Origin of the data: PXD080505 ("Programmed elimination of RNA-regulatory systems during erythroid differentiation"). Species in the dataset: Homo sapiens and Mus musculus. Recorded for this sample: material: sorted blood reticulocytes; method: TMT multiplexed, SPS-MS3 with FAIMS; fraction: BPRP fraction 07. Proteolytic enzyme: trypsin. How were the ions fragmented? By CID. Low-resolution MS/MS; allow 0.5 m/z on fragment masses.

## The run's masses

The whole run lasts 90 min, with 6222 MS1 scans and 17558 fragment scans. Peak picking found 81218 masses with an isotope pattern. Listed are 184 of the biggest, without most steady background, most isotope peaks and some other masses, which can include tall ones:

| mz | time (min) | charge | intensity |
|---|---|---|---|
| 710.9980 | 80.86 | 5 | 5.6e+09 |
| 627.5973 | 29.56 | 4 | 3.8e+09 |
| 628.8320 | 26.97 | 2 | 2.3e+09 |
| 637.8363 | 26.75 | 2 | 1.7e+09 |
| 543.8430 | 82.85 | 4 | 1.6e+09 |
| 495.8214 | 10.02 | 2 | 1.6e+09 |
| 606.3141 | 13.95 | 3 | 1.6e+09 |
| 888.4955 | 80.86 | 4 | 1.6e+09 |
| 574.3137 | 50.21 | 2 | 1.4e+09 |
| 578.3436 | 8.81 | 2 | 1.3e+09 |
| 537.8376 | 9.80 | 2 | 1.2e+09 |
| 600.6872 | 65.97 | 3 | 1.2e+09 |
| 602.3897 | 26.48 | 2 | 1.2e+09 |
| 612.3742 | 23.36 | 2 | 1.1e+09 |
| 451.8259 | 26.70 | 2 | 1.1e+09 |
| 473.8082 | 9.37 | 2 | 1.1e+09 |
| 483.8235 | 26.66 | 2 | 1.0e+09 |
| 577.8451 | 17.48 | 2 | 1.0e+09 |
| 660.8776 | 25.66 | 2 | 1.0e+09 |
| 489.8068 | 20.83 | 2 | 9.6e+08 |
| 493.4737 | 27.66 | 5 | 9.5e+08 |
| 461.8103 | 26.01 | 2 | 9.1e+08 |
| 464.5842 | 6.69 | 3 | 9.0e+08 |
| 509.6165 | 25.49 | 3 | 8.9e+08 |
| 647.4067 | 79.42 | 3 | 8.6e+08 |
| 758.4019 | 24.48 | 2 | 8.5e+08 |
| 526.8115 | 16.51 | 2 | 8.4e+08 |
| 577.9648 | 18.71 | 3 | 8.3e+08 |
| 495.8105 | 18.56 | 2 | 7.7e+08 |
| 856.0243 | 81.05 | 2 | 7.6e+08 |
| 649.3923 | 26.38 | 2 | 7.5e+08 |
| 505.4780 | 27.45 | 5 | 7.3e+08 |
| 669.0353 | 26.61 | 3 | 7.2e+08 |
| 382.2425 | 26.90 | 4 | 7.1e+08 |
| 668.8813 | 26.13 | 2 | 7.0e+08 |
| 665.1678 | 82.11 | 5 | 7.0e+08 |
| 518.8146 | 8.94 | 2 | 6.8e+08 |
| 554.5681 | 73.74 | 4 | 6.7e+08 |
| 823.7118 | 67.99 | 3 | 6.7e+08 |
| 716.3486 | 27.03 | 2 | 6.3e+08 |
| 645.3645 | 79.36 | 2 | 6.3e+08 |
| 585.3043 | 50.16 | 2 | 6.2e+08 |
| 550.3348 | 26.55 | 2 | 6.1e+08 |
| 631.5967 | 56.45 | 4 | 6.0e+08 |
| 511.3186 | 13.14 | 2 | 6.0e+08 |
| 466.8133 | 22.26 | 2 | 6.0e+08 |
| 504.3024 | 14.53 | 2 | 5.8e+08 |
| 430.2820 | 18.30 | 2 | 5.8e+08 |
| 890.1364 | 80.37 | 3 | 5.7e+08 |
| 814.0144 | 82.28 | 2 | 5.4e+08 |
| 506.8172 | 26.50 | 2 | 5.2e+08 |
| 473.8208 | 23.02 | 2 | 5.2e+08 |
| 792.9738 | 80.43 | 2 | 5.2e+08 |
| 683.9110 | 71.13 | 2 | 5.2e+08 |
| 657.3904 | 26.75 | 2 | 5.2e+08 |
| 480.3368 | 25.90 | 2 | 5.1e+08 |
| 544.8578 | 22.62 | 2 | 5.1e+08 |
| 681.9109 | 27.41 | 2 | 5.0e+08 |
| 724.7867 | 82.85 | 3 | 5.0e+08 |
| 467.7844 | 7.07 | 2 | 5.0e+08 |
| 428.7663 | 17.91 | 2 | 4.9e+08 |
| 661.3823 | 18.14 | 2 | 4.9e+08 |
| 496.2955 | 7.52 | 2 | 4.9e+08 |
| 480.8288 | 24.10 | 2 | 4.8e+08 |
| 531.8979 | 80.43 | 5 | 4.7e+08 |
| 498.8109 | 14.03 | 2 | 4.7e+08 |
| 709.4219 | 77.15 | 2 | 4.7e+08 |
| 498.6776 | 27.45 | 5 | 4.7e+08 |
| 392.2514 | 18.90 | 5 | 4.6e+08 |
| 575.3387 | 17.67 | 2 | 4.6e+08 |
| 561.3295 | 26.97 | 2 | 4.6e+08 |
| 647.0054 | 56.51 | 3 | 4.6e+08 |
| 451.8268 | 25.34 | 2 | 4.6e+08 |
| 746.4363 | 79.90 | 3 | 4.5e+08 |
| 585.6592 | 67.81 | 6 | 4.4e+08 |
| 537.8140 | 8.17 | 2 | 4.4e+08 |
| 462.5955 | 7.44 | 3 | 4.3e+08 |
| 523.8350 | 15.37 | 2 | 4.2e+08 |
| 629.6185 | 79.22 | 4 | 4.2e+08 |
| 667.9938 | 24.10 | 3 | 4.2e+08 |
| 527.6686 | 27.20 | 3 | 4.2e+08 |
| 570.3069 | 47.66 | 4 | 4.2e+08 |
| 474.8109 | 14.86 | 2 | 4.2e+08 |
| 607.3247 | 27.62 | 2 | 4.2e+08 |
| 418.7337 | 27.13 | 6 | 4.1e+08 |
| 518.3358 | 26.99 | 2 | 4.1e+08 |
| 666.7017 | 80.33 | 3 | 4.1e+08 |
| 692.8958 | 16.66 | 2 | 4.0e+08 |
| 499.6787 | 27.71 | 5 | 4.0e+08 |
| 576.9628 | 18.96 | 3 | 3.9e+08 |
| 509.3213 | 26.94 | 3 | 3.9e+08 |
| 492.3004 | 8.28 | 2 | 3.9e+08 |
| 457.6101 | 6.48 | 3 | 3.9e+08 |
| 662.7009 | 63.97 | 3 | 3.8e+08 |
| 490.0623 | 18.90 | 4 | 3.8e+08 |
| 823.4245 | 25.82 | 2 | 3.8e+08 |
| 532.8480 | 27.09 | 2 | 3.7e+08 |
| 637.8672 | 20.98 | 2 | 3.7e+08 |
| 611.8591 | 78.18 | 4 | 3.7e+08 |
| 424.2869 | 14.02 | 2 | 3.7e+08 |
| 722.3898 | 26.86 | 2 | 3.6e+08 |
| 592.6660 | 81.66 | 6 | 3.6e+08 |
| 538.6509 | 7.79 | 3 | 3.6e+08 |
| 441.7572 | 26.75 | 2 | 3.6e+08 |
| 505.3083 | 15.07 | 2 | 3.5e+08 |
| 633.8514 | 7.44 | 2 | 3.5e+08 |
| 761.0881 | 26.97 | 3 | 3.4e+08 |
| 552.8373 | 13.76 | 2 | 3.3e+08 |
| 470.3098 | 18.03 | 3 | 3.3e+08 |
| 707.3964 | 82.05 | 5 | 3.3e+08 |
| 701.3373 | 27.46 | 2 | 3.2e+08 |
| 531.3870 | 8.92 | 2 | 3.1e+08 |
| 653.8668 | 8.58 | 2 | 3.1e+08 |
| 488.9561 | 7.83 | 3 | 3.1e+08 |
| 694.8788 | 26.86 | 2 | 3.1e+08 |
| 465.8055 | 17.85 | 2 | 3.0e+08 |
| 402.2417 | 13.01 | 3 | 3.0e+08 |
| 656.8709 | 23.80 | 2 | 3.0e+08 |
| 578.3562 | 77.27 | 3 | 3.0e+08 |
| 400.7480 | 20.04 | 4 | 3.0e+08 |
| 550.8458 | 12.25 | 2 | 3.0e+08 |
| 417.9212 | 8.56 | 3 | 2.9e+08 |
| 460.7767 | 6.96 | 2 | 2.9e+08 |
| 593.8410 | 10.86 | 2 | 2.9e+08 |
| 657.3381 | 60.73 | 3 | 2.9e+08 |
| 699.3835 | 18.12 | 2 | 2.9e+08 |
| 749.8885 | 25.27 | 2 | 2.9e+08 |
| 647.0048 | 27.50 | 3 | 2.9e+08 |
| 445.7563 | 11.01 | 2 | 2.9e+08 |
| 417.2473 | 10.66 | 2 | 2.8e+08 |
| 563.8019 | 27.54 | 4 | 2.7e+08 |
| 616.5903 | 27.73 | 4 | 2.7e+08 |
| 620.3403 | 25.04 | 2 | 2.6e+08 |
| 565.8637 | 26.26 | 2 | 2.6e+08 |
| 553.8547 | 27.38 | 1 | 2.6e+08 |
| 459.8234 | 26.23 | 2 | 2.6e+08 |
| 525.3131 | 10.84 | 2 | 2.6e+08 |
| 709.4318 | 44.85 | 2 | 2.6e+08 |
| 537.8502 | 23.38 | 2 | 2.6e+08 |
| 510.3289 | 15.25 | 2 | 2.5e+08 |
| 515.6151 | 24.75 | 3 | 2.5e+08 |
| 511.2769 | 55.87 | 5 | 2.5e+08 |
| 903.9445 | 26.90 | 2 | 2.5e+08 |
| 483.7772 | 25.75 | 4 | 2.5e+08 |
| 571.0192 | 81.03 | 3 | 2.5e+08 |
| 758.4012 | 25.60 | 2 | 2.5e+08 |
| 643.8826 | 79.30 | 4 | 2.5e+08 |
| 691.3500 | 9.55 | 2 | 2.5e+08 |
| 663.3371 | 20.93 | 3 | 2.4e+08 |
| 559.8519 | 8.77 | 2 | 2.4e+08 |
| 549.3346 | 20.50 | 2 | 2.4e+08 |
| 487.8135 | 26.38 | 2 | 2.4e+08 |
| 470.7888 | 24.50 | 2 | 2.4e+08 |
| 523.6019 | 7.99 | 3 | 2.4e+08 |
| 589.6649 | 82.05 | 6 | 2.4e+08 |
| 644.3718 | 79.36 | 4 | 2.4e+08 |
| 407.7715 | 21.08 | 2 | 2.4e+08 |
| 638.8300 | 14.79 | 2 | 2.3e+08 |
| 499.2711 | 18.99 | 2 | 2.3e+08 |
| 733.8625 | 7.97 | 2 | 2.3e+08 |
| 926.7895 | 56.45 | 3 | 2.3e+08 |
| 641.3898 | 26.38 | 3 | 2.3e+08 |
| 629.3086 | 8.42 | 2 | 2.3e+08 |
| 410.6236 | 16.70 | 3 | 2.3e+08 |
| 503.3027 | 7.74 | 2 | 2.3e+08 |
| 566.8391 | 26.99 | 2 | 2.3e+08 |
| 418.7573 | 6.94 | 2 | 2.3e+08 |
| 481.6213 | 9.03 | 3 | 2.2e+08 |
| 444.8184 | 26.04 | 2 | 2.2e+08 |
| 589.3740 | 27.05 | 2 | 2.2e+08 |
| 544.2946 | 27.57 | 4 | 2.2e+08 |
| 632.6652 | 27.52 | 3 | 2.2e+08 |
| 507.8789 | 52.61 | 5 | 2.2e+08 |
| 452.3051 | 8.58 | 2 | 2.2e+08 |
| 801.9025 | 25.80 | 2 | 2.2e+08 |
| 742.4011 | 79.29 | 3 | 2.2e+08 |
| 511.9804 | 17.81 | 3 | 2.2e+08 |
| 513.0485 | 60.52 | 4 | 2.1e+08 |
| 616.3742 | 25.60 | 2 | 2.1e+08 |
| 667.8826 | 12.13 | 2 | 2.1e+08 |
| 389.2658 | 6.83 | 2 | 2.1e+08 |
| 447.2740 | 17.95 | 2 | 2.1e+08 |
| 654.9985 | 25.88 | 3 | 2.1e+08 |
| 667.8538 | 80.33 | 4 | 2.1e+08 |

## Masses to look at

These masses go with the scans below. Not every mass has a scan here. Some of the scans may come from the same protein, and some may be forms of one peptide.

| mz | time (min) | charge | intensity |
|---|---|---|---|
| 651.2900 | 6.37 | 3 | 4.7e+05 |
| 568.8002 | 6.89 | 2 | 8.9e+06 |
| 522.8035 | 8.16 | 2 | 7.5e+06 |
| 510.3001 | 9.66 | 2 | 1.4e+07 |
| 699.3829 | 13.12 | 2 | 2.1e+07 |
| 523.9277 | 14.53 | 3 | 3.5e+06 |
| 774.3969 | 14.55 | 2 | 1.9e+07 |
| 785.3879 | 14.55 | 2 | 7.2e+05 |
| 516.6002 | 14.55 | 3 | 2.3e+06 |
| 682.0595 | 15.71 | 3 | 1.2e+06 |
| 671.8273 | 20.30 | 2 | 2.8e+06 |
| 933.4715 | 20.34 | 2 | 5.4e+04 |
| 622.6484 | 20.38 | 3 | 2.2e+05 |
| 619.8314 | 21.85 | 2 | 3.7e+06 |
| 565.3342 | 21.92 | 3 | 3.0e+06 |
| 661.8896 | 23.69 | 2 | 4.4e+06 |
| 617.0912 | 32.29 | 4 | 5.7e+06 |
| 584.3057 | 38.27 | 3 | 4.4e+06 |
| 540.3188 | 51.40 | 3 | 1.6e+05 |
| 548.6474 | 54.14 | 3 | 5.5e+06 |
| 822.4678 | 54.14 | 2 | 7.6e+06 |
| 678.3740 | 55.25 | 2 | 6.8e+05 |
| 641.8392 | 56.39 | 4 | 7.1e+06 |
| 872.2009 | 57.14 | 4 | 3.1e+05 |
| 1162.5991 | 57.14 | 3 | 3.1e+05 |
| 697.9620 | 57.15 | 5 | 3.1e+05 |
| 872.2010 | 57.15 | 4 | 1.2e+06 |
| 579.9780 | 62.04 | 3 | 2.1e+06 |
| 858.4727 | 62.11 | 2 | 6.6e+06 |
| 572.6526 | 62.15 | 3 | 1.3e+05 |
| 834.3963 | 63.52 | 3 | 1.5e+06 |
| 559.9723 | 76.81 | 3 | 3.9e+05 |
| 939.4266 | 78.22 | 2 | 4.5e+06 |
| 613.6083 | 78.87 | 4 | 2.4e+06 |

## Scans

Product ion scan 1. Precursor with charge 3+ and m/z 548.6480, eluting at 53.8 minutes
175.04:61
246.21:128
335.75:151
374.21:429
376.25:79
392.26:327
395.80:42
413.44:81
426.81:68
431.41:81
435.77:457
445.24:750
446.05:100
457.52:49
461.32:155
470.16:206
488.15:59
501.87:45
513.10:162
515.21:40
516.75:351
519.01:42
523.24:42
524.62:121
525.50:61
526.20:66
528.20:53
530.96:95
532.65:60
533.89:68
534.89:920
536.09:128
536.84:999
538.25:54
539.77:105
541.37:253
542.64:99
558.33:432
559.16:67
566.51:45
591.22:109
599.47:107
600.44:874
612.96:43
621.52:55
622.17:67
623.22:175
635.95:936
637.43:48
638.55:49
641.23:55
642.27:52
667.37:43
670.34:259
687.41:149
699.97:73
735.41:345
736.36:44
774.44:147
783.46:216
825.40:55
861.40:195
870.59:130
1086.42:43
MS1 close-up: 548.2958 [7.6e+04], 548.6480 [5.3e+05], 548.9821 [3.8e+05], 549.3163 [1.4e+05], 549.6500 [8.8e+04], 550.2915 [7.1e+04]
Labelled peaks: 175.04 = y1 +R, 246.21 = y2 +A, 374.21 = y3 +Q, 445.24 = y4 +A, 558.33 = y5 +L, 687.41 = y6 +E, 774.44 = y7 +S, 861.40 = y8 +S, 431.41 = y8++, 523.24 = y10++ +AL, 599.47 = b3 +[+229.1629]-QLQ, 783.46 = b5 +AL, 392.26 = b5++, 870.59 = b6 +S, 435.77 = b6++, 600.44 = b9++ +SEL, 635.95 = b10++ +A, 699.97 = b11++ +Q, 735.41 = b12++ +A, 541.37 = y5-NH3, 426.81 = b6-H2O++, 534.89 = b8-H2O++, 670.34 = b4 or y6-NH3, 542.64 = precursor-H2O+++, 446.05 = y4 13C, 559.16 = y5 13C
Putative peptide: [+229.1629]-QLQALSSELAQAR [99%]

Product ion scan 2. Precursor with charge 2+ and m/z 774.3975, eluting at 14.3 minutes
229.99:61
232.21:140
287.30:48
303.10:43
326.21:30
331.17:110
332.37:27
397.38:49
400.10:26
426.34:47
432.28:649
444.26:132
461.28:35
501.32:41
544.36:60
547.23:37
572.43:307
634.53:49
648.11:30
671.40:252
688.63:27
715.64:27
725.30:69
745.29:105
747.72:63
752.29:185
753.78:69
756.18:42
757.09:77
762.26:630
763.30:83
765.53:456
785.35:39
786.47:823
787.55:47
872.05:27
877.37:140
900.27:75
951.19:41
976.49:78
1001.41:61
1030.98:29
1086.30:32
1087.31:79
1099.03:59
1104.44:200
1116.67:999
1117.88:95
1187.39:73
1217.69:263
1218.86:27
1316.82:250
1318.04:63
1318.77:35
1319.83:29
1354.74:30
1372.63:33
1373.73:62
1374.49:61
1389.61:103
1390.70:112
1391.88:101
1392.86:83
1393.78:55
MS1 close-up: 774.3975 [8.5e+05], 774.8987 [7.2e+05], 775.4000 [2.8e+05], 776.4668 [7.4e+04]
Labelled peaks: 232.21 = y2 +GR, 432.28 = y4 +AE, 547.23 = y5 +D, 762.26 = y7 +NT, 877.37 = y8 +D, 976.49 = y9 +V, 1104.44 = y10 +Q, 1217.69 = y11 +I, 331.17 = b1 +[+229.1629]-T, 444.26 = b2 +I, 572.43 = b3 +Q, 671.40 = b4 +V, 786.47 = b5 +D, 1001.41 = b7 +NT, 1116.67 = b8 +D, 1316.82 = b10 +AE, 1373.73 = b11 +G, 745.29 = y7-NH3, 426.34 = b2-H2O, 544.36 = a3, 765.53 = precursor-H2O++, 763.30 = y7 13C, 787.55 = b5 13C, 1218.86 = y11 13C
Putative peptide: [+229.1629]-TIQVDNTDAEGR [99%]

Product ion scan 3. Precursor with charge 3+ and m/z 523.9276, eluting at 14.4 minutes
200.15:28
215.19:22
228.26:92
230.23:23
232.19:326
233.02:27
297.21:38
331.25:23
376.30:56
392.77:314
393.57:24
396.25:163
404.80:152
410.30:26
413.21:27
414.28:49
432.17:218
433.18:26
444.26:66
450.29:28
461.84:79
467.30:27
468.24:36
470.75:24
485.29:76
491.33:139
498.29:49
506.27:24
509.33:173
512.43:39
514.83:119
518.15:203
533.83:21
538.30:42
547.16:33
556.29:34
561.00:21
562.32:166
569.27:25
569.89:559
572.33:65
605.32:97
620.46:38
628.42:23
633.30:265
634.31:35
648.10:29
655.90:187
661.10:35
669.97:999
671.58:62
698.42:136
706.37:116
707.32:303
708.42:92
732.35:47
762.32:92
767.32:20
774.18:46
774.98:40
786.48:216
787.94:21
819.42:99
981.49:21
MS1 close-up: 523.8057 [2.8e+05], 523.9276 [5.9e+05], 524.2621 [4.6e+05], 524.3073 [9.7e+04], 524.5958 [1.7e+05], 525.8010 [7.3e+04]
Relative to scan 2, the neutral mass is about 21.98 Da heavier. The peaks in common include scan 2's b1, b2, b3, b4, y2, y4, y5 and y7.
Labelled peaks: 232.19 = y2 +GR, 432.17 = y4 +AE, 547.16 = y5 +D, 762.32 = y7 +NT, 450.29 = y8++ +D[+21.9819], 620.46 = y11++ +IQV, 331.25 = b1 +[+229.1629]-T, 444.26 = b2 +I, 572.33 = b3 +Q, 671.58 = b4 +V, 404.80 = b5++ +D[+21.9819], 461.84 = b6++ +N, 512.43 = b7++ +T, 569.89 = b8++ +D, 605.32 = b9++ +A, 669.97 = b10++ +E, 698.42 = b11++ +G, 414.28 = y4-H2O, 518.15 = precursor-H2O+++, 433.18 = y4 13C
Putative peptide: [+229.1629]-TIQVDNTDAEGR with a sodium ion in place of a proton (+21.982 Da) (unlocalised) [90%]

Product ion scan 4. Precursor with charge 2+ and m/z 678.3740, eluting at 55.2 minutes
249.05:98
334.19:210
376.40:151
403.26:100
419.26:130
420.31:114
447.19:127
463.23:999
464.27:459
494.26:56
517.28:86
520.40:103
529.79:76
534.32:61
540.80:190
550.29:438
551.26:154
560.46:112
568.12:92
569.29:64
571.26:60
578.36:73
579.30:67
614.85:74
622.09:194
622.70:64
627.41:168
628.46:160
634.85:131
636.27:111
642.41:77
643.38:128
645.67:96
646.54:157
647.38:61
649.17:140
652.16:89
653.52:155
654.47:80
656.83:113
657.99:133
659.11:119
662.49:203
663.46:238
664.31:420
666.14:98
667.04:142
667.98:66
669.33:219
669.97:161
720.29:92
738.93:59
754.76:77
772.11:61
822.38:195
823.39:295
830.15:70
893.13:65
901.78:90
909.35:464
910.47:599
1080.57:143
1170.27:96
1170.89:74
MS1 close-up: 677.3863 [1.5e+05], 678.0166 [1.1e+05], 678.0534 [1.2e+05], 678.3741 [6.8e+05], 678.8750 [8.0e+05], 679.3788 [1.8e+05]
Labelled peaks: 376.40 = y1 +K[+229.1629], 463.23 = y2 +S, 578.36 = y3 +D, 822.38 = y5 +FP, 909.35 = y6 +S, 622.09 = y9++ +YGI, 334.19 = b3 +IYG, 447.19 = b4 +I, 534.32 = b5 +S, 893.13 = b8 +FPD, 249.05 = a2, 419.26 = a4, 669.33 = precursor-H2O++
Putative peptide: IYGISFPDSK[+229.1629] [99%]

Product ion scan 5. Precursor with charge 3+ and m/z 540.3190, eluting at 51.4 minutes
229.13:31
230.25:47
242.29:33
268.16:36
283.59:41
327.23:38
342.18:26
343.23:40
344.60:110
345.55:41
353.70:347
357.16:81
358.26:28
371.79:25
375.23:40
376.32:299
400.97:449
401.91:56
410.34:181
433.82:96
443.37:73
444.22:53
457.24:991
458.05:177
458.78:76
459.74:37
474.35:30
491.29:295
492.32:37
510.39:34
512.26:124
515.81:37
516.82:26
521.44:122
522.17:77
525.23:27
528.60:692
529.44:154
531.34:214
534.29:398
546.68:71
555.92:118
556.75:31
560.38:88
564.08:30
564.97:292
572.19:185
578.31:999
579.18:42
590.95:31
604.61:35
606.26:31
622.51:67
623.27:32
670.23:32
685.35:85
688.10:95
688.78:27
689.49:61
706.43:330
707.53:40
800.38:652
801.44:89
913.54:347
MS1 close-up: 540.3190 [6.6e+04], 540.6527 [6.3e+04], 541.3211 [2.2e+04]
Labelled peaks: 376.32 = y1 +K[+229.1629], 491.29 = y2 +D, 578.31 = y3 +S, 706.43 = y4 +Q, 353.70 = y4++, 410.34 = y5++ +I, 685.35 = b4, 800.38 = b5 +D, 400.97 = b5++, 913.54 = b6 +I, 457.24 = b6++, 521.44 = b7++ +Q, 564.97 = b8++ +S, 560.38 = y3-H2O, 512.26 = b7-H2O++, 555.92 = b8-H2O++, 534.29 = precursor-H2O+++, 492.32 = y2 13C, 579.18 = y3 13C, 707.53 = y4 13C, 801.44 = b5 13C
Putative peptide: [+229.1629]-TLQLDIQSDK[+229.1629] [99%]

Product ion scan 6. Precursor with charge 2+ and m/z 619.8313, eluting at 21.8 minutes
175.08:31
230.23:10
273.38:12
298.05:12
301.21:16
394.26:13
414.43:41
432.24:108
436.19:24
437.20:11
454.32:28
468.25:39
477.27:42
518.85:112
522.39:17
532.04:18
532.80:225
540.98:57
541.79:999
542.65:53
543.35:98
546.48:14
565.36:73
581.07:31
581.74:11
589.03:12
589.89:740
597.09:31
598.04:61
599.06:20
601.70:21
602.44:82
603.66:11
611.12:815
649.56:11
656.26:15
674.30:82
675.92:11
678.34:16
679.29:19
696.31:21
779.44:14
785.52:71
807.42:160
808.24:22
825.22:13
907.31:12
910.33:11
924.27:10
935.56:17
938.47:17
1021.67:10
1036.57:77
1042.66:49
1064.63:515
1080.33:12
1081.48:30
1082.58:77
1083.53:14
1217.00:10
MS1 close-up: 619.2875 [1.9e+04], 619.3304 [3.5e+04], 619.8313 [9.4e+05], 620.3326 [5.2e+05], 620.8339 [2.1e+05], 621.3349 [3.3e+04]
Labelled peaks: 175.08 = y1 +R, 432.24 = y3 +QE, 674.30 = y5 +LE, 414.43 = b2 +[+229.1629]-AL, 565.36 = b3 +E[+21.9819], 807.42 = b5 +LE, 1064.63 = b7 +QE, 543.35 = y4-H2O, 1036.57 = a7, 611.12 = precursor-H2O++, 808.24 = b5 13C
Putative peptide: [+229.1629]-ALELEQER + a sodium ion in place of a proton (+21.982 Da) (site open) [90%]

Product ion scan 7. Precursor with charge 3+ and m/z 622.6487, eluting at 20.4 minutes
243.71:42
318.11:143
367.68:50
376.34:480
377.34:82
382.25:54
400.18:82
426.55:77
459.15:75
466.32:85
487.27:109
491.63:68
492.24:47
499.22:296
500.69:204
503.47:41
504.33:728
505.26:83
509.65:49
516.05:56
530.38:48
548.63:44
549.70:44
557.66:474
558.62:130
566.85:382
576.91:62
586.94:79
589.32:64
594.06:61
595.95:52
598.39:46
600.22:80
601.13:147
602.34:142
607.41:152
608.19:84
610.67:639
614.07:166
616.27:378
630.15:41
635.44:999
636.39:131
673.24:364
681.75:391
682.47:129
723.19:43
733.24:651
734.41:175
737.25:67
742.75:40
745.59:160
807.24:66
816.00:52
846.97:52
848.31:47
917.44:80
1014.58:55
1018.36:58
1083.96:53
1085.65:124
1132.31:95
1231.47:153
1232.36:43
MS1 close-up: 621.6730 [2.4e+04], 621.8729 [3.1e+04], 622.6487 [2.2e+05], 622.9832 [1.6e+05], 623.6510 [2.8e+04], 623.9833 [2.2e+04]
Labelled peaks: 376.34 = y1 +K[+229.1629], 504.33 = y2 +Q, 635.44 = y3 +M, 318.11 = y3++, 848.31 = y5 +NV, 917.44 = b7, 459.15 = b7++, 1018.36 = b8 +T, 1132.31 = b9 +N, 566.85 = b9++, 1231.47 = b10 +V, 616.27 = b10++, 681.75 = b11++ +M, 745.59 = b12++ +Q, 487.27 = y2-NH3, 466.32 = y6-H2O++, 600.22 = b4-H2O, 500.69 = b8-H2O++, 557.66 = b9-H2O++, 607.41 = b10-H2O++, 733.24 = b5 or y11++, 377.34 = y1 13C, 505.26 = y2 13C, 636.39 = y3 13C, 1232.36 = b10 13C
Putative peptide: [+229.1629]-DGSEDPSTNVMQK[+229.1629] [99%]

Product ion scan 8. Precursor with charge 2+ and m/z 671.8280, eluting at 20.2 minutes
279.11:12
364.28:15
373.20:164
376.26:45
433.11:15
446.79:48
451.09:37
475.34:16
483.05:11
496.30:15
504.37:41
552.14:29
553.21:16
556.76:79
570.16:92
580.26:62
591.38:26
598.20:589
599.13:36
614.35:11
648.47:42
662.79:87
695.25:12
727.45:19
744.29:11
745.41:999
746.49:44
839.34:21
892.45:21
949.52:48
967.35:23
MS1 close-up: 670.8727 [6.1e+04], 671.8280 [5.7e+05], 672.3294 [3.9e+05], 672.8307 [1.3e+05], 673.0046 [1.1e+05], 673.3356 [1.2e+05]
Labelled peaks: 376.26 = y1 +K[+229.1629], 504.37 = y2 +Q, 591.38 = y3 +S, 648.47 = y4 +G, 745.41 = y5 +P, 373.20 = y5++, 892.45 = y6 +F, 446.79 = y6++, 949.52 = y7 +G, 556.76 = y8++ +Y, 451.09 = b4, 598.20 = b5 +F, 695.25 = b6 +P, 839.34 = b8 +GS, 967.35 = b9 +Q, 727.45 = y5-H2O, 433.11 = b4-H2O, 580.26 = b5-H2O, 570.16 = a5, 662.79 = precursor-H2O++, 599.13 = b5 13C, 746.49 = y5 13C
Putative peptide: DDYGFPGSQK[+229.1629] [99%]

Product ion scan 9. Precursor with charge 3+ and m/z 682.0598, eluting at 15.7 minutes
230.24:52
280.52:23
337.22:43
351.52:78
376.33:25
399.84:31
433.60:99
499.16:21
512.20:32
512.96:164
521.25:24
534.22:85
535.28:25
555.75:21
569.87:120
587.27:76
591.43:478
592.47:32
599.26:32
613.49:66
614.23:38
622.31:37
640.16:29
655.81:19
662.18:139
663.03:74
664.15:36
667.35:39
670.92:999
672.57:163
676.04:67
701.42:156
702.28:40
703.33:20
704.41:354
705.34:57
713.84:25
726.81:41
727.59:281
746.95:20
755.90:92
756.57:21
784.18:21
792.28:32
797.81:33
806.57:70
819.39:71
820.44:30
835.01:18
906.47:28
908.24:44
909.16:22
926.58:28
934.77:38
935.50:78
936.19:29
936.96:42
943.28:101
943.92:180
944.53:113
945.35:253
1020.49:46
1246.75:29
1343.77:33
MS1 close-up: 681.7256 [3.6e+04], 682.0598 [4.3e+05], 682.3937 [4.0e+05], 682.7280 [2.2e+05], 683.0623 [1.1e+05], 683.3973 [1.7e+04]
Labelled peaks: 376.33 = y1 +K[+229.1629], 534.22 = y3 +TG, 591.43 = y4 +G, 704.41 = y5 +I, 819.39 = y6 +D, 906.47 = y7 +S, 1020.49 = y8 +N, 1246.75 = y10 +PE, 1343.77 = y11 +P, 672.57 = y11++, 587.27 = b1 +[+229.1629]-K[+229.1629], 701.42 = b2 +N, 399.84 = b3++ +P, 512.96 = b5++ +PE, 569.87 = b6++ +N, 613.49 = b7++ +S, 670.92 = b8++ +D, 727.59 = b9++ +I, 755.90 = b10++ +G, 806.57 = b11++ +T, 662.18 = b8-H2O++ or b8-NH3++, 535.28 = y3 13C, 592.47 = y4 13C, 702.28 = b2 13C, 705.34 = y5 13C, 820.44 = y6 13C
Putative peptide: [+229.1629]-K[+229.1629]NPPENSDIGTGK[+229.1629] [99%]

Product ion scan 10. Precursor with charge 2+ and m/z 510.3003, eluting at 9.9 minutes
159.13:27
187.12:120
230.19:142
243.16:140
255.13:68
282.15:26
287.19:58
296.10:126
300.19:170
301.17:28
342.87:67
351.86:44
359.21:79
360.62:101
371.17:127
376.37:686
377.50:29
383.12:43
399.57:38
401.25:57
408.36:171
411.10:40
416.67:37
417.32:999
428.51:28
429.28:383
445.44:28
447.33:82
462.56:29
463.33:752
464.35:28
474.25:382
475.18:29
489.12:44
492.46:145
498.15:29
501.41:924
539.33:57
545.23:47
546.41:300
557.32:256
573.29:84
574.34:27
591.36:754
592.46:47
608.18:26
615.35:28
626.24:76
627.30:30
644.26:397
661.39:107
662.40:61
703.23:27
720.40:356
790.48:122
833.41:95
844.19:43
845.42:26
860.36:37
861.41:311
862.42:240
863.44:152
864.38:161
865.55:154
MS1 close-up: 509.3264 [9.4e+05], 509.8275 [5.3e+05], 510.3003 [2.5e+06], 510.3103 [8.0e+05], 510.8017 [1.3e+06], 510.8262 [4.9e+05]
Labelled peaks: 376.37 = y1 +K[+229.1629], 463.33 = y2 +S, 591.36 = y3 +Q, 720.40 = y4 +E, 833.41 = y5 +L, 417.32 = y5++, 187.12 = b2 +SV, 300.19 = b3 +L, 429.28 = b4 +E, 557.32 = b5 +Q, 644.26 = b6 +S, 359.21 = y1-NH3, 573.29 = y3-H2O, 408.36 = y5-H2O++, 282.15 = b3-H2O, 539.33 = b5-H2O, 626.24 = b6-H2O, 159.13 = a2, 401.25 = a4, 501.41 = precursor-H2O++, 377.50 = y1 13C, 464.35 = y2 13C, 592.46 = y3 13C
Putative peptide: SVLEQSK[+229.1629] [98%]

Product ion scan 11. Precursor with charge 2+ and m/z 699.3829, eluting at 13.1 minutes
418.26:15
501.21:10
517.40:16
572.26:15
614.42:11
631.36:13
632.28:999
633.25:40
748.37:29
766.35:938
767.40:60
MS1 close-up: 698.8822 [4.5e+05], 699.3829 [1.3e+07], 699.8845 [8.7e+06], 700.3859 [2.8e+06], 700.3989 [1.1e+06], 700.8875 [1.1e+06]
Labelled peaks: 501.21 = y5, 766.35 = y8 +PPA, 632.28 = b4, 748.37 = y8-H2O, 633.25 = b4 13C, 767.40 = y8 13C
Putative peptide: [+229.1629]-STVDPPAPSAGR[+14.0157] [35%]; or something else [65%]

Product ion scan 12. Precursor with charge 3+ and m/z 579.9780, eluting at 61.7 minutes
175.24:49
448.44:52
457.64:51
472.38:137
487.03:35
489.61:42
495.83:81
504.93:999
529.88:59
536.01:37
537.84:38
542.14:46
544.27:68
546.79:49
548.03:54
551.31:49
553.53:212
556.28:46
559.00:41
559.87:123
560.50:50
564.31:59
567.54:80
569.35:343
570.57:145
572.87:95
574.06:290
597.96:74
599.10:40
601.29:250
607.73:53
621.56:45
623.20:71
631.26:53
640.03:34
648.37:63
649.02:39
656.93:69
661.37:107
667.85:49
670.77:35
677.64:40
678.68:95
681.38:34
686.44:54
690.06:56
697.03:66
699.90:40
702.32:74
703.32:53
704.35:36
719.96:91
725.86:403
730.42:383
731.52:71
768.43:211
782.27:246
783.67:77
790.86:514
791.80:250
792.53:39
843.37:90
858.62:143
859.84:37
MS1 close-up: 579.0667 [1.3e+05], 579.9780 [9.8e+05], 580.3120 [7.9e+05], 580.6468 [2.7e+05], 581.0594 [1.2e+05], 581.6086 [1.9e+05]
Labelled peaks: 175.24 = y1 +R, 544.27 = y5, 448.44 = y8++ +SLE[+21.9819], 504.93 = y9++ +L, 569.35 = y10++ +E, 472.38 = b2 +[+229.1629]-EL, 601.29 = b3 +E, 730.42 = b4 +E, 843.37 = b5 +L, 725.86 = b11++, 782.27 = b12++ +I, 495.83 = y9-H2O++, 574.06 = precursor-H2O+++, 731.52 = b4 13C
Putative peptide: [+229.1629]-ELEELSLEAQGIR, carrying a sodium ion in place of a proton (+21.982 Da) at an undetermined site [90%]

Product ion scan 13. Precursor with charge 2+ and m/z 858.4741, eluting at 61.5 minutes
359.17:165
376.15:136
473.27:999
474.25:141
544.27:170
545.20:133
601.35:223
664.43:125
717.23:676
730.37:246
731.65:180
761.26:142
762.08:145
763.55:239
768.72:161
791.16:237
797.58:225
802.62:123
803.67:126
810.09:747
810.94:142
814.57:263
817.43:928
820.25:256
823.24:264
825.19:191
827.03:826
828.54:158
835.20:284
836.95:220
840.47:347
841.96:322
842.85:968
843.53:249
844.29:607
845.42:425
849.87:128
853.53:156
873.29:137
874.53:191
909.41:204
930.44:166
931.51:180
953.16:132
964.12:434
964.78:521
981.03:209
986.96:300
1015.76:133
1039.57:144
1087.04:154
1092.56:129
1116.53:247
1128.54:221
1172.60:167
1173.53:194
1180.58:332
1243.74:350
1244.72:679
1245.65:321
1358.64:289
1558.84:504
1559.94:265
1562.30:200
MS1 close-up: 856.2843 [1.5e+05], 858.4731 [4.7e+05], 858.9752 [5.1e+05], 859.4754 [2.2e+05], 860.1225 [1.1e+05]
Compared with scan 12, the neutral mass is about 21.98 Da lighter. The peaks in common include scan 12's b3, b4, b5 and y5.
Labelled peaks: 473.27 = y4, 544.27 = y5 +A, 1244.72 = y11, 359.17 = b1 +[+229.1629]-E, 601.35 = b3 +LE, 730.37 = b4 +E, 843.53 = b5 +L, 930.44 = b6 +S, 1172.60 = b8 +LE, 1243.74 = b9 +A, 474.25 = y4 13C, 1245.65 = y11 13C
Putative peptide: [+229.1629]-ELEELSLEAQGIR [98%]

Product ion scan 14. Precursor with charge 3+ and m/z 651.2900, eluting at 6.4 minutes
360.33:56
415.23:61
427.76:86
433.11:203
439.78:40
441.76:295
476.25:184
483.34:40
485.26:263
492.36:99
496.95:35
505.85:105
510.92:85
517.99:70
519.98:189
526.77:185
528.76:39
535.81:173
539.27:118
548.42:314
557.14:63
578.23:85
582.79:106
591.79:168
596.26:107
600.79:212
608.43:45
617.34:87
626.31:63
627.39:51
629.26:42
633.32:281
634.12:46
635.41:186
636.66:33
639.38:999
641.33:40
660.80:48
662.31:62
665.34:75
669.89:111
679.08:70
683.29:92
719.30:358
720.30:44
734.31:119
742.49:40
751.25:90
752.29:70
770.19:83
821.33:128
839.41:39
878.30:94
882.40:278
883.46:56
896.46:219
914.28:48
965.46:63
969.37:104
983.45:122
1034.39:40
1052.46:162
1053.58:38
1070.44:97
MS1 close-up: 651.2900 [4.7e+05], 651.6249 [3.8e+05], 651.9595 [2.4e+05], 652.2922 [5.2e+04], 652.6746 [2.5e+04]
Labelled peaks: no assignments
Putative peptide: not identified

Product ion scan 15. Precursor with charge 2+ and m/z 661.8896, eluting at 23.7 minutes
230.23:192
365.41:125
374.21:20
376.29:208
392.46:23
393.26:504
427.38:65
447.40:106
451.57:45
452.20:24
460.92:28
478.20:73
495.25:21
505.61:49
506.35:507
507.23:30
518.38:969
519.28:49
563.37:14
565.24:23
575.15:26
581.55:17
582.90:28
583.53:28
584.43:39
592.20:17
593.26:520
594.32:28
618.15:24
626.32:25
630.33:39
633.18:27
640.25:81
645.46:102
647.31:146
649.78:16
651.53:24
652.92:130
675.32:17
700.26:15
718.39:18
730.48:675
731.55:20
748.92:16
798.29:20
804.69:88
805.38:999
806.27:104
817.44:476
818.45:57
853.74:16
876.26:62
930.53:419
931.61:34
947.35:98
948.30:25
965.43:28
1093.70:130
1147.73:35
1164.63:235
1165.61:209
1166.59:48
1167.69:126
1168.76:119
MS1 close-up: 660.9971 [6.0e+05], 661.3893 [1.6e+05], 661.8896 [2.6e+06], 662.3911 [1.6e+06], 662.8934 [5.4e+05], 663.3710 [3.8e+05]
Labelled peaks: 376.29 = y1 +K[+229.1629], 447.40 = y2 +A, 518.38 = y3 +A, 730.48 = y5 +PD, 817.44 = y6 +S, 930.53 = y7 +I, 393.26 = b1 +[+229.1629]-Y, 506.35 = b2 +I, 593.26 = b3 +S, 805.38 = b5 +PD, 478.20 = a2, 565.24 = a3, 652.92 = precursor-H2O++, 507.23 = b2 13C, 519.28 = y3 13C, 594.32 = b3 13C, 731.55 = y5 13C, 806.27 = b5 13C, 818.45 = y6 13C, 931.61 = y7 13C
Putative peptide: [+229.1629]-YISPDAAK[+229.1629] [99%]

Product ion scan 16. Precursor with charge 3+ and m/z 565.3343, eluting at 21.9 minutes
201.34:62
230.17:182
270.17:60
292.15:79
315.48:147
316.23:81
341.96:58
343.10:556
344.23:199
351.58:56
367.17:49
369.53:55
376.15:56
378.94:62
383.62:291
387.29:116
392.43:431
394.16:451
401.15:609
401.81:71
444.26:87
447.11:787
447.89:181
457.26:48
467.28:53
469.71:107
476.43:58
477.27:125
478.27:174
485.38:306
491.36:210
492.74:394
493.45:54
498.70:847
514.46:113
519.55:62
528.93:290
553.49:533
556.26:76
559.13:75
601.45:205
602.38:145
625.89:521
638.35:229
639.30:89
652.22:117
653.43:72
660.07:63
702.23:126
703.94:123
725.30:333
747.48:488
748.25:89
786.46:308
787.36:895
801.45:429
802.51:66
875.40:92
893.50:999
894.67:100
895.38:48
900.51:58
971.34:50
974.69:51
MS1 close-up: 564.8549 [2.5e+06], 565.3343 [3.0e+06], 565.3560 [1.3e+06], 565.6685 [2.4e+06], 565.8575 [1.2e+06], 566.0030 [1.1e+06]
Labelled peaks: 376.15 = y1 +K[+229.1629], 491.36 = y2 +D, 638.35 = y3 +F, 725.30 = y4 +S, 893.50 = y6 +PA, 447.11 = y6++, 625.89 = y7++ +K[+229.1629], 703.94 = y9++ +GV, 469.71 = y9+++, 747.48 = y10++ +S, 498.70 = y10+++, 444.26 = b5, 801.45 = b6 +K[+229.1629], 401.15 = b6++, 485.38 = b8++ +PA, 528.93 = b9++ +S, 660.07 = b11++ +FD, 270.17 = b3-H2O, 392.43 = b6-H2O++, 476.43 = b8-H2O++, 639.30 = y3 13C, 802.51 = b6 13C, 894.67 = y6 13C
Putative peptide: VTSGVK[+229.1629]PASFDK[+229.1629] [99%]

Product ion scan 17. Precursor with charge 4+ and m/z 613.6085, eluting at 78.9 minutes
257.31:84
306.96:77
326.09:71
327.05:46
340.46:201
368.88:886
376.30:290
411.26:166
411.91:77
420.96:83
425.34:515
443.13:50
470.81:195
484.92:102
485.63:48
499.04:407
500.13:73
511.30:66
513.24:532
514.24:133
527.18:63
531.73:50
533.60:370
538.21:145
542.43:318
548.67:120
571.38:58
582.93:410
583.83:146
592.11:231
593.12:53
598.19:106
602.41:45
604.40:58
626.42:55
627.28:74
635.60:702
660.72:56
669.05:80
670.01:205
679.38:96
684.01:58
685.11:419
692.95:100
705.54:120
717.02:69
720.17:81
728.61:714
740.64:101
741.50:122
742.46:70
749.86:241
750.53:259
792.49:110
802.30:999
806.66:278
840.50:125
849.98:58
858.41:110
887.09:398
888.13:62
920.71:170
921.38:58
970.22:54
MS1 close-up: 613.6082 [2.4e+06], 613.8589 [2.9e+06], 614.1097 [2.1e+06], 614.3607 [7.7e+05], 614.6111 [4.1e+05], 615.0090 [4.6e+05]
Labelled peaks: 376.30 = y1 +K[+229.1629], 513.24 = y2 +H, 257.31 = y2++, 306.96 = y3++ +V, 741.50 = y4 +E, 840.50 = y5 +V, 420.96 = y5++, 548.67 = y8++ +AAL, 685.11 = y11++ +VSS, 728.61 = y12++ +S, 802.30 = y13++ +F, 858.41 = y14++ +I, 887.09 = y15++ +G, 443.13 = b2 +[+229.1629]-VN, 679.38 = b4 +VH, 340.46 = b4++, 368.88 = b5++ +G, 499.04 = b7++ +IF, 749.86 = b13++, 806.66 = b14++ +L, 920.71 = b16++ +VE, 970.22 = b17++ +V, 692.95 = b18+++ +H, 670.01 = b11-H2O++, 705.54 = b12-H2O++, 425.34 = b6++ or b2-H2O, 542.43 = b3 or b8++, 582.93 = b9-H2O++ or y9-H2O++, 592.11 = y9++ or b9++, 635.60 = y10++ or b10++, 514.24 = y2 13C, 742.46 = y4 13C
Putative peptide: [+229.1629]-VNVHGIFSVSSAALVEVHK[+229.1629] [99%]

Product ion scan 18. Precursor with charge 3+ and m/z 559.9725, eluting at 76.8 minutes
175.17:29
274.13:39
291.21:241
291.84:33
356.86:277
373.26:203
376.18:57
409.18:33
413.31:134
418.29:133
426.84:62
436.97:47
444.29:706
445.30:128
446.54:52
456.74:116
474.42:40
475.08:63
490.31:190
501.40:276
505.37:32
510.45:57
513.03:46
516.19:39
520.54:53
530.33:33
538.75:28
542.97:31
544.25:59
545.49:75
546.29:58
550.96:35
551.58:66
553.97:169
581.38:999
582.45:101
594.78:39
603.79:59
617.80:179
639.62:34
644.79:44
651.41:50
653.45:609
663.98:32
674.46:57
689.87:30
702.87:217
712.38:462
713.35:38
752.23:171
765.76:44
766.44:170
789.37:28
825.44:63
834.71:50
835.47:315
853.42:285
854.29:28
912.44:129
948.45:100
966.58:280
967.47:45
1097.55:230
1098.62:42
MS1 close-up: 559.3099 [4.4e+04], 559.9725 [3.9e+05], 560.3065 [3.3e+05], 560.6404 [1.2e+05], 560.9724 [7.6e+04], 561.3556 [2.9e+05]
Labelled peaks: 175.17 = y1 +R, 274.13 = y2 +V, 373.26 = y3 +V, 444.29 = y4 +A, 581.38 = y5 +H, 291.21 = y5++, 712.38 = y6 +M, 356.86 = y6++, 825.44 = y7 +L, 413.31 = y7++, 912.44 = y8 +S, 456.74 = y8++, 594.78 = y10++ +YL, 490.31 = b2 +[+229.1629]-ME, 766.44 = b4 +YL, 853.42 = b5 +S, 966.58 = b6 +L, 1097.55 = b7 +M, 617.80 = b8++ +H, 653.45 = b9++ +A, 702.87 = b10++ +V, 752.23 = b11++ +V, 835.47 = b5-H2O, 948.45 = b6-H2O, 553.97 = precursor-H2O+++, 445.30 = y4 13C, 582.45 = y5 13C, 713.35 = y6 13C, 854.29 = b5 13C, 967.47 = b6 13C, 1098.62 = b7 13C
Putative peptide: [+229.1629]-MEYLSLMHAVVR [99%]

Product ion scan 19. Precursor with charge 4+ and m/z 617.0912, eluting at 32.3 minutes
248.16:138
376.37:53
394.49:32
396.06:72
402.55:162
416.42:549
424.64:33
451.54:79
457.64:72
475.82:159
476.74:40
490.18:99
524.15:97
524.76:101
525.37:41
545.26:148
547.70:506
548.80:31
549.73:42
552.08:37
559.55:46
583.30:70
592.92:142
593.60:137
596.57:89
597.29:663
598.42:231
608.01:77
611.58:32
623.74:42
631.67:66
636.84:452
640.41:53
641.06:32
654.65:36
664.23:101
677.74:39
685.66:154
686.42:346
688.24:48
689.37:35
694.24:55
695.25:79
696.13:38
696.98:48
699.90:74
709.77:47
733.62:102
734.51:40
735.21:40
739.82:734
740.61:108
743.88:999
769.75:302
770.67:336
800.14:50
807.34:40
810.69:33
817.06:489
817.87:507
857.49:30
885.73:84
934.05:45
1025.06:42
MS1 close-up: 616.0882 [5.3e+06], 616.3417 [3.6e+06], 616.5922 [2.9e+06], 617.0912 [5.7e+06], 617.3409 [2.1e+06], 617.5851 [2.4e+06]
Labelled peaks: 547.70 = y7++, 597.29 = y8++ +V, 654.65 = y9++ +D, 810.69 = y12++ +QLA, 636.84 = b9++, 686.42 = b10++ +V, 743.88 = b11++ +N, 885.73 = b14++ +NLG, 664.23 = y15-H2O+++
Putative peptide: [+229.1629]-QVIDC[+57.0215]QLADVNNLGK[+229.1629]YR with an M+1 precursor [75%]; or something else [25%]

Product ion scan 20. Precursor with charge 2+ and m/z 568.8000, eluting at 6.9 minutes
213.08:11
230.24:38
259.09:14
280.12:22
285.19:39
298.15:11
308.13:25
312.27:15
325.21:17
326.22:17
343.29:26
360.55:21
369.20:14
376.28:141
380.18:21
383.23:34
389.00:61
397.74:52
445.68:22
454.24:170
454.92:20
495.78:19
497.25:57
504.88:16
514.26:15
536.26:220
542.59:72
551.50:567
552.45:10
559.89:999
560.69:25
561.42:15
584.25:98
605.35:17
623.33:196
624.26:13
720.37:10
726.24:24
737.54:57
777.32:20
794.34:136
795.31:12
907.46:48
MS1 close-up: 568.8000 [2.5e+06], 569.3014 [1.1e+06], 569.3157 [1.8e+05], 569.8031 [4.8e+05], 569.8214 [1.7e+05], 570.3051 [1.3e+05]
Labelled peaks: 376.28 = y1 +K[+229.1629], 536.26 = y2 +C[+57.0215], 623.33 = y3 +S, 737.54 = y4 +N, 794.34 = y5 +G, 397.74 = y5++, 907.46 = y6 +I, 454.24 = y6++, 230.24 = b2 +QT, 343.29 = b3 +I, 383.23 = b4-NH3, 497.25 = b5-NH3, 584.25 = b6-NH3, 559.89 = precursor-H2O++, 624.26 = y3 13C, 795.31 = y5 13C
Putative peptide: QTIGNSC[+57.0215]K[+229.1629] [99%]

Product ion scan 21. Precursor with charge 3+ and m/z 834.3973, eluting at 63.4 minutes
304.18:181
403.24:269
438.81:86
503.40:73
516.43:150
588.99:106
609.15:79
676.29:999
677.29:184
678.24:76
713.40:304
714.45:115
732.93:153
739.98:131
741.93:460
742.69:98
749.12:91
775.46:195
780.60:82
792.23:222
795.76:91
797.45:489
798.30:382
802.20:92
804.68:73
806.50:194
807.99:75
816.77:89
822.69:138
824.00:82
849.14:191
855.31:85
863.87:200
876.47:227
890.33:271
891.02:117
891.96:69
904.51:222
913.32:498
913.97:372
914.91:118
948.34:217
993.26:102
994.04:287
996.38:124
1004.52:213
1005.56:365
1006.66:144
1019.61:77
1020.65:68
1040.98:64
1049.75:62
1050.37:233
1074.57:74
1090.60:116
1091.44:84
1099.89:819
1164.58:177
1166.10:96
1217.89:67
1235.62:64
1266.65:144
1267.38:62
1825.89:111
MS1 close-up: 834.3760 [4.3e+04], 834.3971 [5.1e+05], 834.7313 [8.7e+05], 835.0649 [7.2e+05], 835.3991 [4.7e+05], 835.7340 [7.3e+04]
Labelled peaks: 304.18 = y2 +ER, 403.24 = y3 +V, 516.43 = y4 +I, 676.29 = y5 +C[+57.0215], 775.46 = y6 +V, 890.33 = y7 +D, 1019.61 = y8 +E, 1235.62 = y10 +DT, 749.12 = y12++ +C[+57.0215]T, 713.40 = b4, 876.47 = b5 +Y, 438.81 = b5++, 1005.56 = b6 +E, 503.40 = b6++, 1266.65 = b8 +C[+57.0215]T, 741.93 = b10++ +DT, 806.50 = b11++ +E, 863.87 = b12++ +D, 1825.89 = b13 +V, 913.32 = b13++, 993.26 = b14++ +C[+57.0215], 1050.37 = b15++ +I, 1099.89 = b16++ +V, 609.15 = y10-H2O++, 739.98 = y12-H2O++, 732.93 = b10-H2O++, 797.45 = b11-H2O++, 904.51 = b13-H2O++, 1040.98 = b15-H2O++, 1090.60 = b16-H2O++, 677.29 = y5 13C, 714.45 = b4 13C, 1006.66 = b6 13C
Putative peptide: [+229.1629]-LEQIYEC[+57.0215]TDTEDVC[+57.0215]IVER [99%]

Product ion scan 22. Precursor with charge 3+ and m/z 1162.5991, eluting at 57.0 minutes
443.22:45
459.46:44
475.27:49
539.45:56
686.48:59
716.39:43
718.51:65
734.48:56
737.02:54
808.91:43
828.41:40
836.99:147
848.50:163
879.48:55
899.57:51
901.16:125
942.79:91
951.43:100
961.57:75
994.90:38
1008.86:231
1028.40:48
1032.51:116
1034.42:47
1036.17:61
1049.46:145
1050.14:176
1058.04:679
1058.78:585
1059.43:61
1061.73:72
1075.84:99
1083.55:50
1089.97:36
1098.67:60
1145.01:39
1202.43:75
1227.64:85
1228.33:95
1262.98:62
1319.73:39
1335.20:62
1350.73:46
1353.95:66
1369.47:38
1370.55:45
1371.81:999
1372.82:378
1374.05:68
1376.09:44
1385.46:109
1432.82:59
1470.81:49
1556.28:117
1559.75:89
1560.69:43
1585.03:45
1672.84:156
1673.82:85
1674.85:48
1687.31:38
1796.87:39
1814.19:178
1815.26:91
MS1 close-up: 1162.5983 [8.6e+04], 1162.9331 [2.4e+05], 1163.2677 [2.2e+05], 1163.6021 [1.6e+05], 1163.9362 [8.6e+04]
Labelled peaks: 734.48 = y4, 848.50 = y5 +N, 961.57 = y6 +I, 1371.81 = y10, 686.48 = y10++, 1470.81 = y11 +V, 1585.03 = y12 +N, 1814.19 = y15 +GAT, 1028.40 = y17++ +QI, 475.27 = b4, 718.51 = b6 +QD, 1032.51 = b10, 1559.75 = b15, 1672.84 = b16 +I, 836.99 = b16++, 901.16 = b18++ +GA, 951.43 = b19++ +T, 1008.86 = b20++ +N, 1058.04 = b21++ +V, 1319.73 = b26++, 942.79 = b19-H2O++ or b19-NH3++, 1049.46 = b21-H2O++ or b21-NH3++, 1227.64 = b24++ or y21++, 1372.82 = y10 13C, 1560.69 = b15 13C, 1673.82 = b16 13C, 1815.26 = y15 13C
Putative peptide: HTHVQDGEAGGITQQIGATNVPLEAINEQTK[+229.1629] [99%]

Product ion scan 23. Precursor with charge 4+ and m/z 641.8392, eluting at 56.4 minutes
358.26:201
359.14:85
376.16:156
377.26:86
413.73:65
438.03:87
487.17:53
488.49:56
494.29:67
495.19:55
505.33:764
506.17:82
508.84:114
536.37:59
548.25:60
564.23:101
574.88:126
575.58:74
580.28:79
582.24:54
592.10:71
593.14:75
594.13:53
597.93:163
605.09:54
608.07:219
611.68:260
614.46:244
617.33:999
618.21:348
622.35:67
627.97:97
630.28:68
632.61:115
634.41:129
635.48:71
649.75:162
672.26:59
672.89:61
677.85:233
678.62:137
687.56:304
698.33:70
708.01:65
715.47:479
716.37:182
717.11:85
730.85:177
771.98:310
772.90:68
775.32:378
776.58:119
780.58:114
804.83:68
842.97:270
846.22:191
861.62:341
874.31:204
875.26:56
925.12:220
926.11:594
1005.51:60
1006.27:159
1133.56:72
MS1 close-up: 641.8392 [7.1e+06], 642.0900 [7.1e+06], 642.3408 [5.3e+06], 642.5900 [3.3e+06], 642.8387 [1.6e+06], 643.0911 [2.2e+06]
Labelled peaks: 376.16 = y1 +K[+229.1629], 505.33 = y2 +E, 715.47 = y4 +PL, 548.25 = y7++ +HDQ, 780.58 = y11++, 846.22 = y12++ +M, 775.32 = b5, 874.31 = b6 +V, 1005.51 = b7 +M, 1133.56 = b8 +Q, 861.62 = b13++, 574.88 = b13+++, 649.75 = b15+++ +QP, 687.56 = b16+++ +L, 487.17 = y2-H2O, 698.33 = y4-NH3, 622.35 = b9-H2O++, 358.26 = y4++ or y1-H2O, 506.17 = y2 13C, 875.26 = b6 13C
Putative peptide: [+229.1629]-MIVSDVMQQAHHDQPLEK[+229.1629] [99%]

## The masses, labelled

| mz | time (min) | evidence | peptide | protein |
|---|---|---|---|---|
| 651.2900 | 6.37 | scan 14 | unlabelled | - |
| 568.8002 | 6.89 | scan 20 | QTIGNSC[+57.0215]K[+229.1629] | Eif5 |
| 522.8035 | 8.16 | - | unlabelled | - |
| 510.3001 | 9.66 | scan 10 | SVLEQSK[+229.1629] | Hspa4 |
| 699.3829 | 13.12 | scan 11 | [+229.1629]-STVDPPAPSAGR[+14.0157] (only a guess) | Cct7, if the peptide is right |
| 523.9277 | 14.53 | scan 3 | [+229.1629]-TIQVDNTDAEGR + a sodium ion in place of a proton (+21.982 Da) (site open) | Lap3 |
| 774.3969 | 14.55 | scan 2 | [+229.1629]-TIQVDNTDAEGR | Lap3 |
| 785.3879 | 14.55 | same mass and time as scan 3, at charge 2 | [+229.1629]-TIQVDNTDAEGR plus a sodium ion in place of a proton (+21.982 Da), site not determined | Lap3 |
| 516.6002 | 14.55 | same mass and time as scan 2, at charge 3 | [+229.1629]-TIQVDNTDAEGR | Lap3 |
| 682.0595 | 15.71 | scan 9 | [+229.1629]-K[+229.1629]NPPENSDIGTGK[+229.1629] | Eif5 |
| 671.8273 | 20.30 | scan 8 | DDYGFPGSQK[+229.1629] | Wnk1 |
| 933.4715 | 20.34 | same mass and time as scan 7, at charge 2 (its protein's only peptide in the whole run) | [+229.1629]-DGSEDPSTNVMQK[+229.1629] | Smg9 (rests on one peptide) |
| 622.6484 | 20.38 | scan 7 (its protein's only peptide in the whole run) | [+229.1629]-DGSEDPSTNVMQK[+229.1629] | Smg9 (rests on one peptide) |
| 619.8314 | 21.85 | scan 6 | [+229.1629]-ALELEQER plus a sodium ion in place of a proton (+21.982 Da), site not determined | Rdx (or a close relative) |
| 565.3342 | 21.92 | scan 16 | VTSGVK[+229.1629]PASFDK[+229.1629] | Wnk1 |
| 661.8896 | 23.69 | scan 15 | [+229.1629]-YISPDAAK[+229.1629] | Akap10 |
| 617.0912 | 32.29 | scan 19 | [+229.1629]-QVIDC[+57.0215]QLADVNNLGK[+229.1629]YR with an M+1 precursor (uncertain) | Lap3, if the peptide is right |
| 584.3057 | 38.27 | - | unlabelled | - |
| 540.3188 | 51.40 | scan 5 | [+229.1629]-TLQLDIQSDK[+229.1629] | Usp10 |
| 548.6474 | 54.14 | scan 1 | [+229.1629]-QLQALSSELAQAR | Rdx |
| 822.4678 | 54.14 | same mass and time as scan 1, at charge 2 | [+229.1629]-QLQALSSELAQAR | Rdx |
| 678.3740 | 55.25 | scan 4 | IYGISFPDSK[+229.1629] | Tars3 |
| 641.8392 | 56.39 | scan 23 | [+229.1629]-MIVSDVMQQAHHDQPLEK[+229.1629] | Akap10 |
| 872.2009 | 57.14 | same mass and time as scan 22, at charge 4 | HTHVQDGEAGGITQQIGATNVPLEAINEQTK[+229.1629] | Eif5b |
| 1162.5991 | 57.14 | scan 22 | HTHVQDGEAGGITQQIGATNVPLEAINEQTK[+229.1629] | Eif5b |
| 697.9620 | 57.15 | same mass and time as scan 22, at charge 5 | HTHVQDGEAGGITQQIGATNVPLEAINEQTK[+229.1629] | Eif5b |
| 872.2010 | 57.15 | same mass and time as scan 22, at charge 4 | HTHVQDGEAGGITQQIGATNVPLEAINEQTK[+229.1629] | Eif5b |
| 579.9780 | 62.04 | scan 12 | [+229.1629]-ELEELSLEAQGIR + a sodium ion in place of a proton (+21.982 Da) (site open) | Eif5b |
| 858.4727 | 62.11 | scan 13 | [+229.1629]-ELEELSLEAQGIR | Eif5b |
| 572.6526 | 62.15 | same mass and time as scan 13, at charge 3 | [+229.1629]-ELEELSLEAQGIR | Eif5b |
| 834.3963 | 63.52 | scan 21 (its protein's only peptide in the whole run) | [+229.1629]-LEQIYEC[+57.0215]TDTEDVC[+57.0215]IVER | Wipi2 (rests on one peptide) |
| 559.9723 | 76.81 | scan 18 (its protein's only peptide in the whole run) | [+229.1629]-MEYLSLMHAVVR | Nckipsd (rests on one peptide) |
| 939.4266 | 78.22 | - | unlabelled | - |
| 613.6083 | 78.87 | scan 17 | [+229.1629]-VNVHGIFSVSSAALVEVHK[+229.1629] | Hspa4 |

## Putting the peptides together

- Scans 1 and 6: 2 peptides of Radixin (Rdx, P26043). These scans cover residues 372-379 and 527-539 of its 583 residues. 1 of the peptides could also come from a close relative.
- Scans 8 and 16: 2 peptides of Serine/threonine-protein kinase WNK1 (Wnk1, P83741). These scans cover residues 435-446 and 1208-1217 of its 2377 residues.
- Scans 9 and 20: 2 peptides of Eukaryotic translation initiation factor 5 (Eif5, P59325). These scans cover residues 116-123 and 143-155 of its 429 residues.
- Scans 10 and 17: 2 peptides of Heat shock 70 kDa protein 4 (Hspa4, Q61316). These scans cover residues 323-329 and 484-502 of its 841 residues.
- Scans 12, 13 and 22: 2 peptides of Eukaryotic translation initiation factor 5B (Eif5b, Q05D44). These scans cover residues 61-73 and 649-679 of its 1216 residues.
- Scans 15 and 23: 2 peptides of A-kinase anchor protein 10, mitochondrial (Akap10, O88845). These scans cover residues 305-312 and 641-658 of its 662 residues.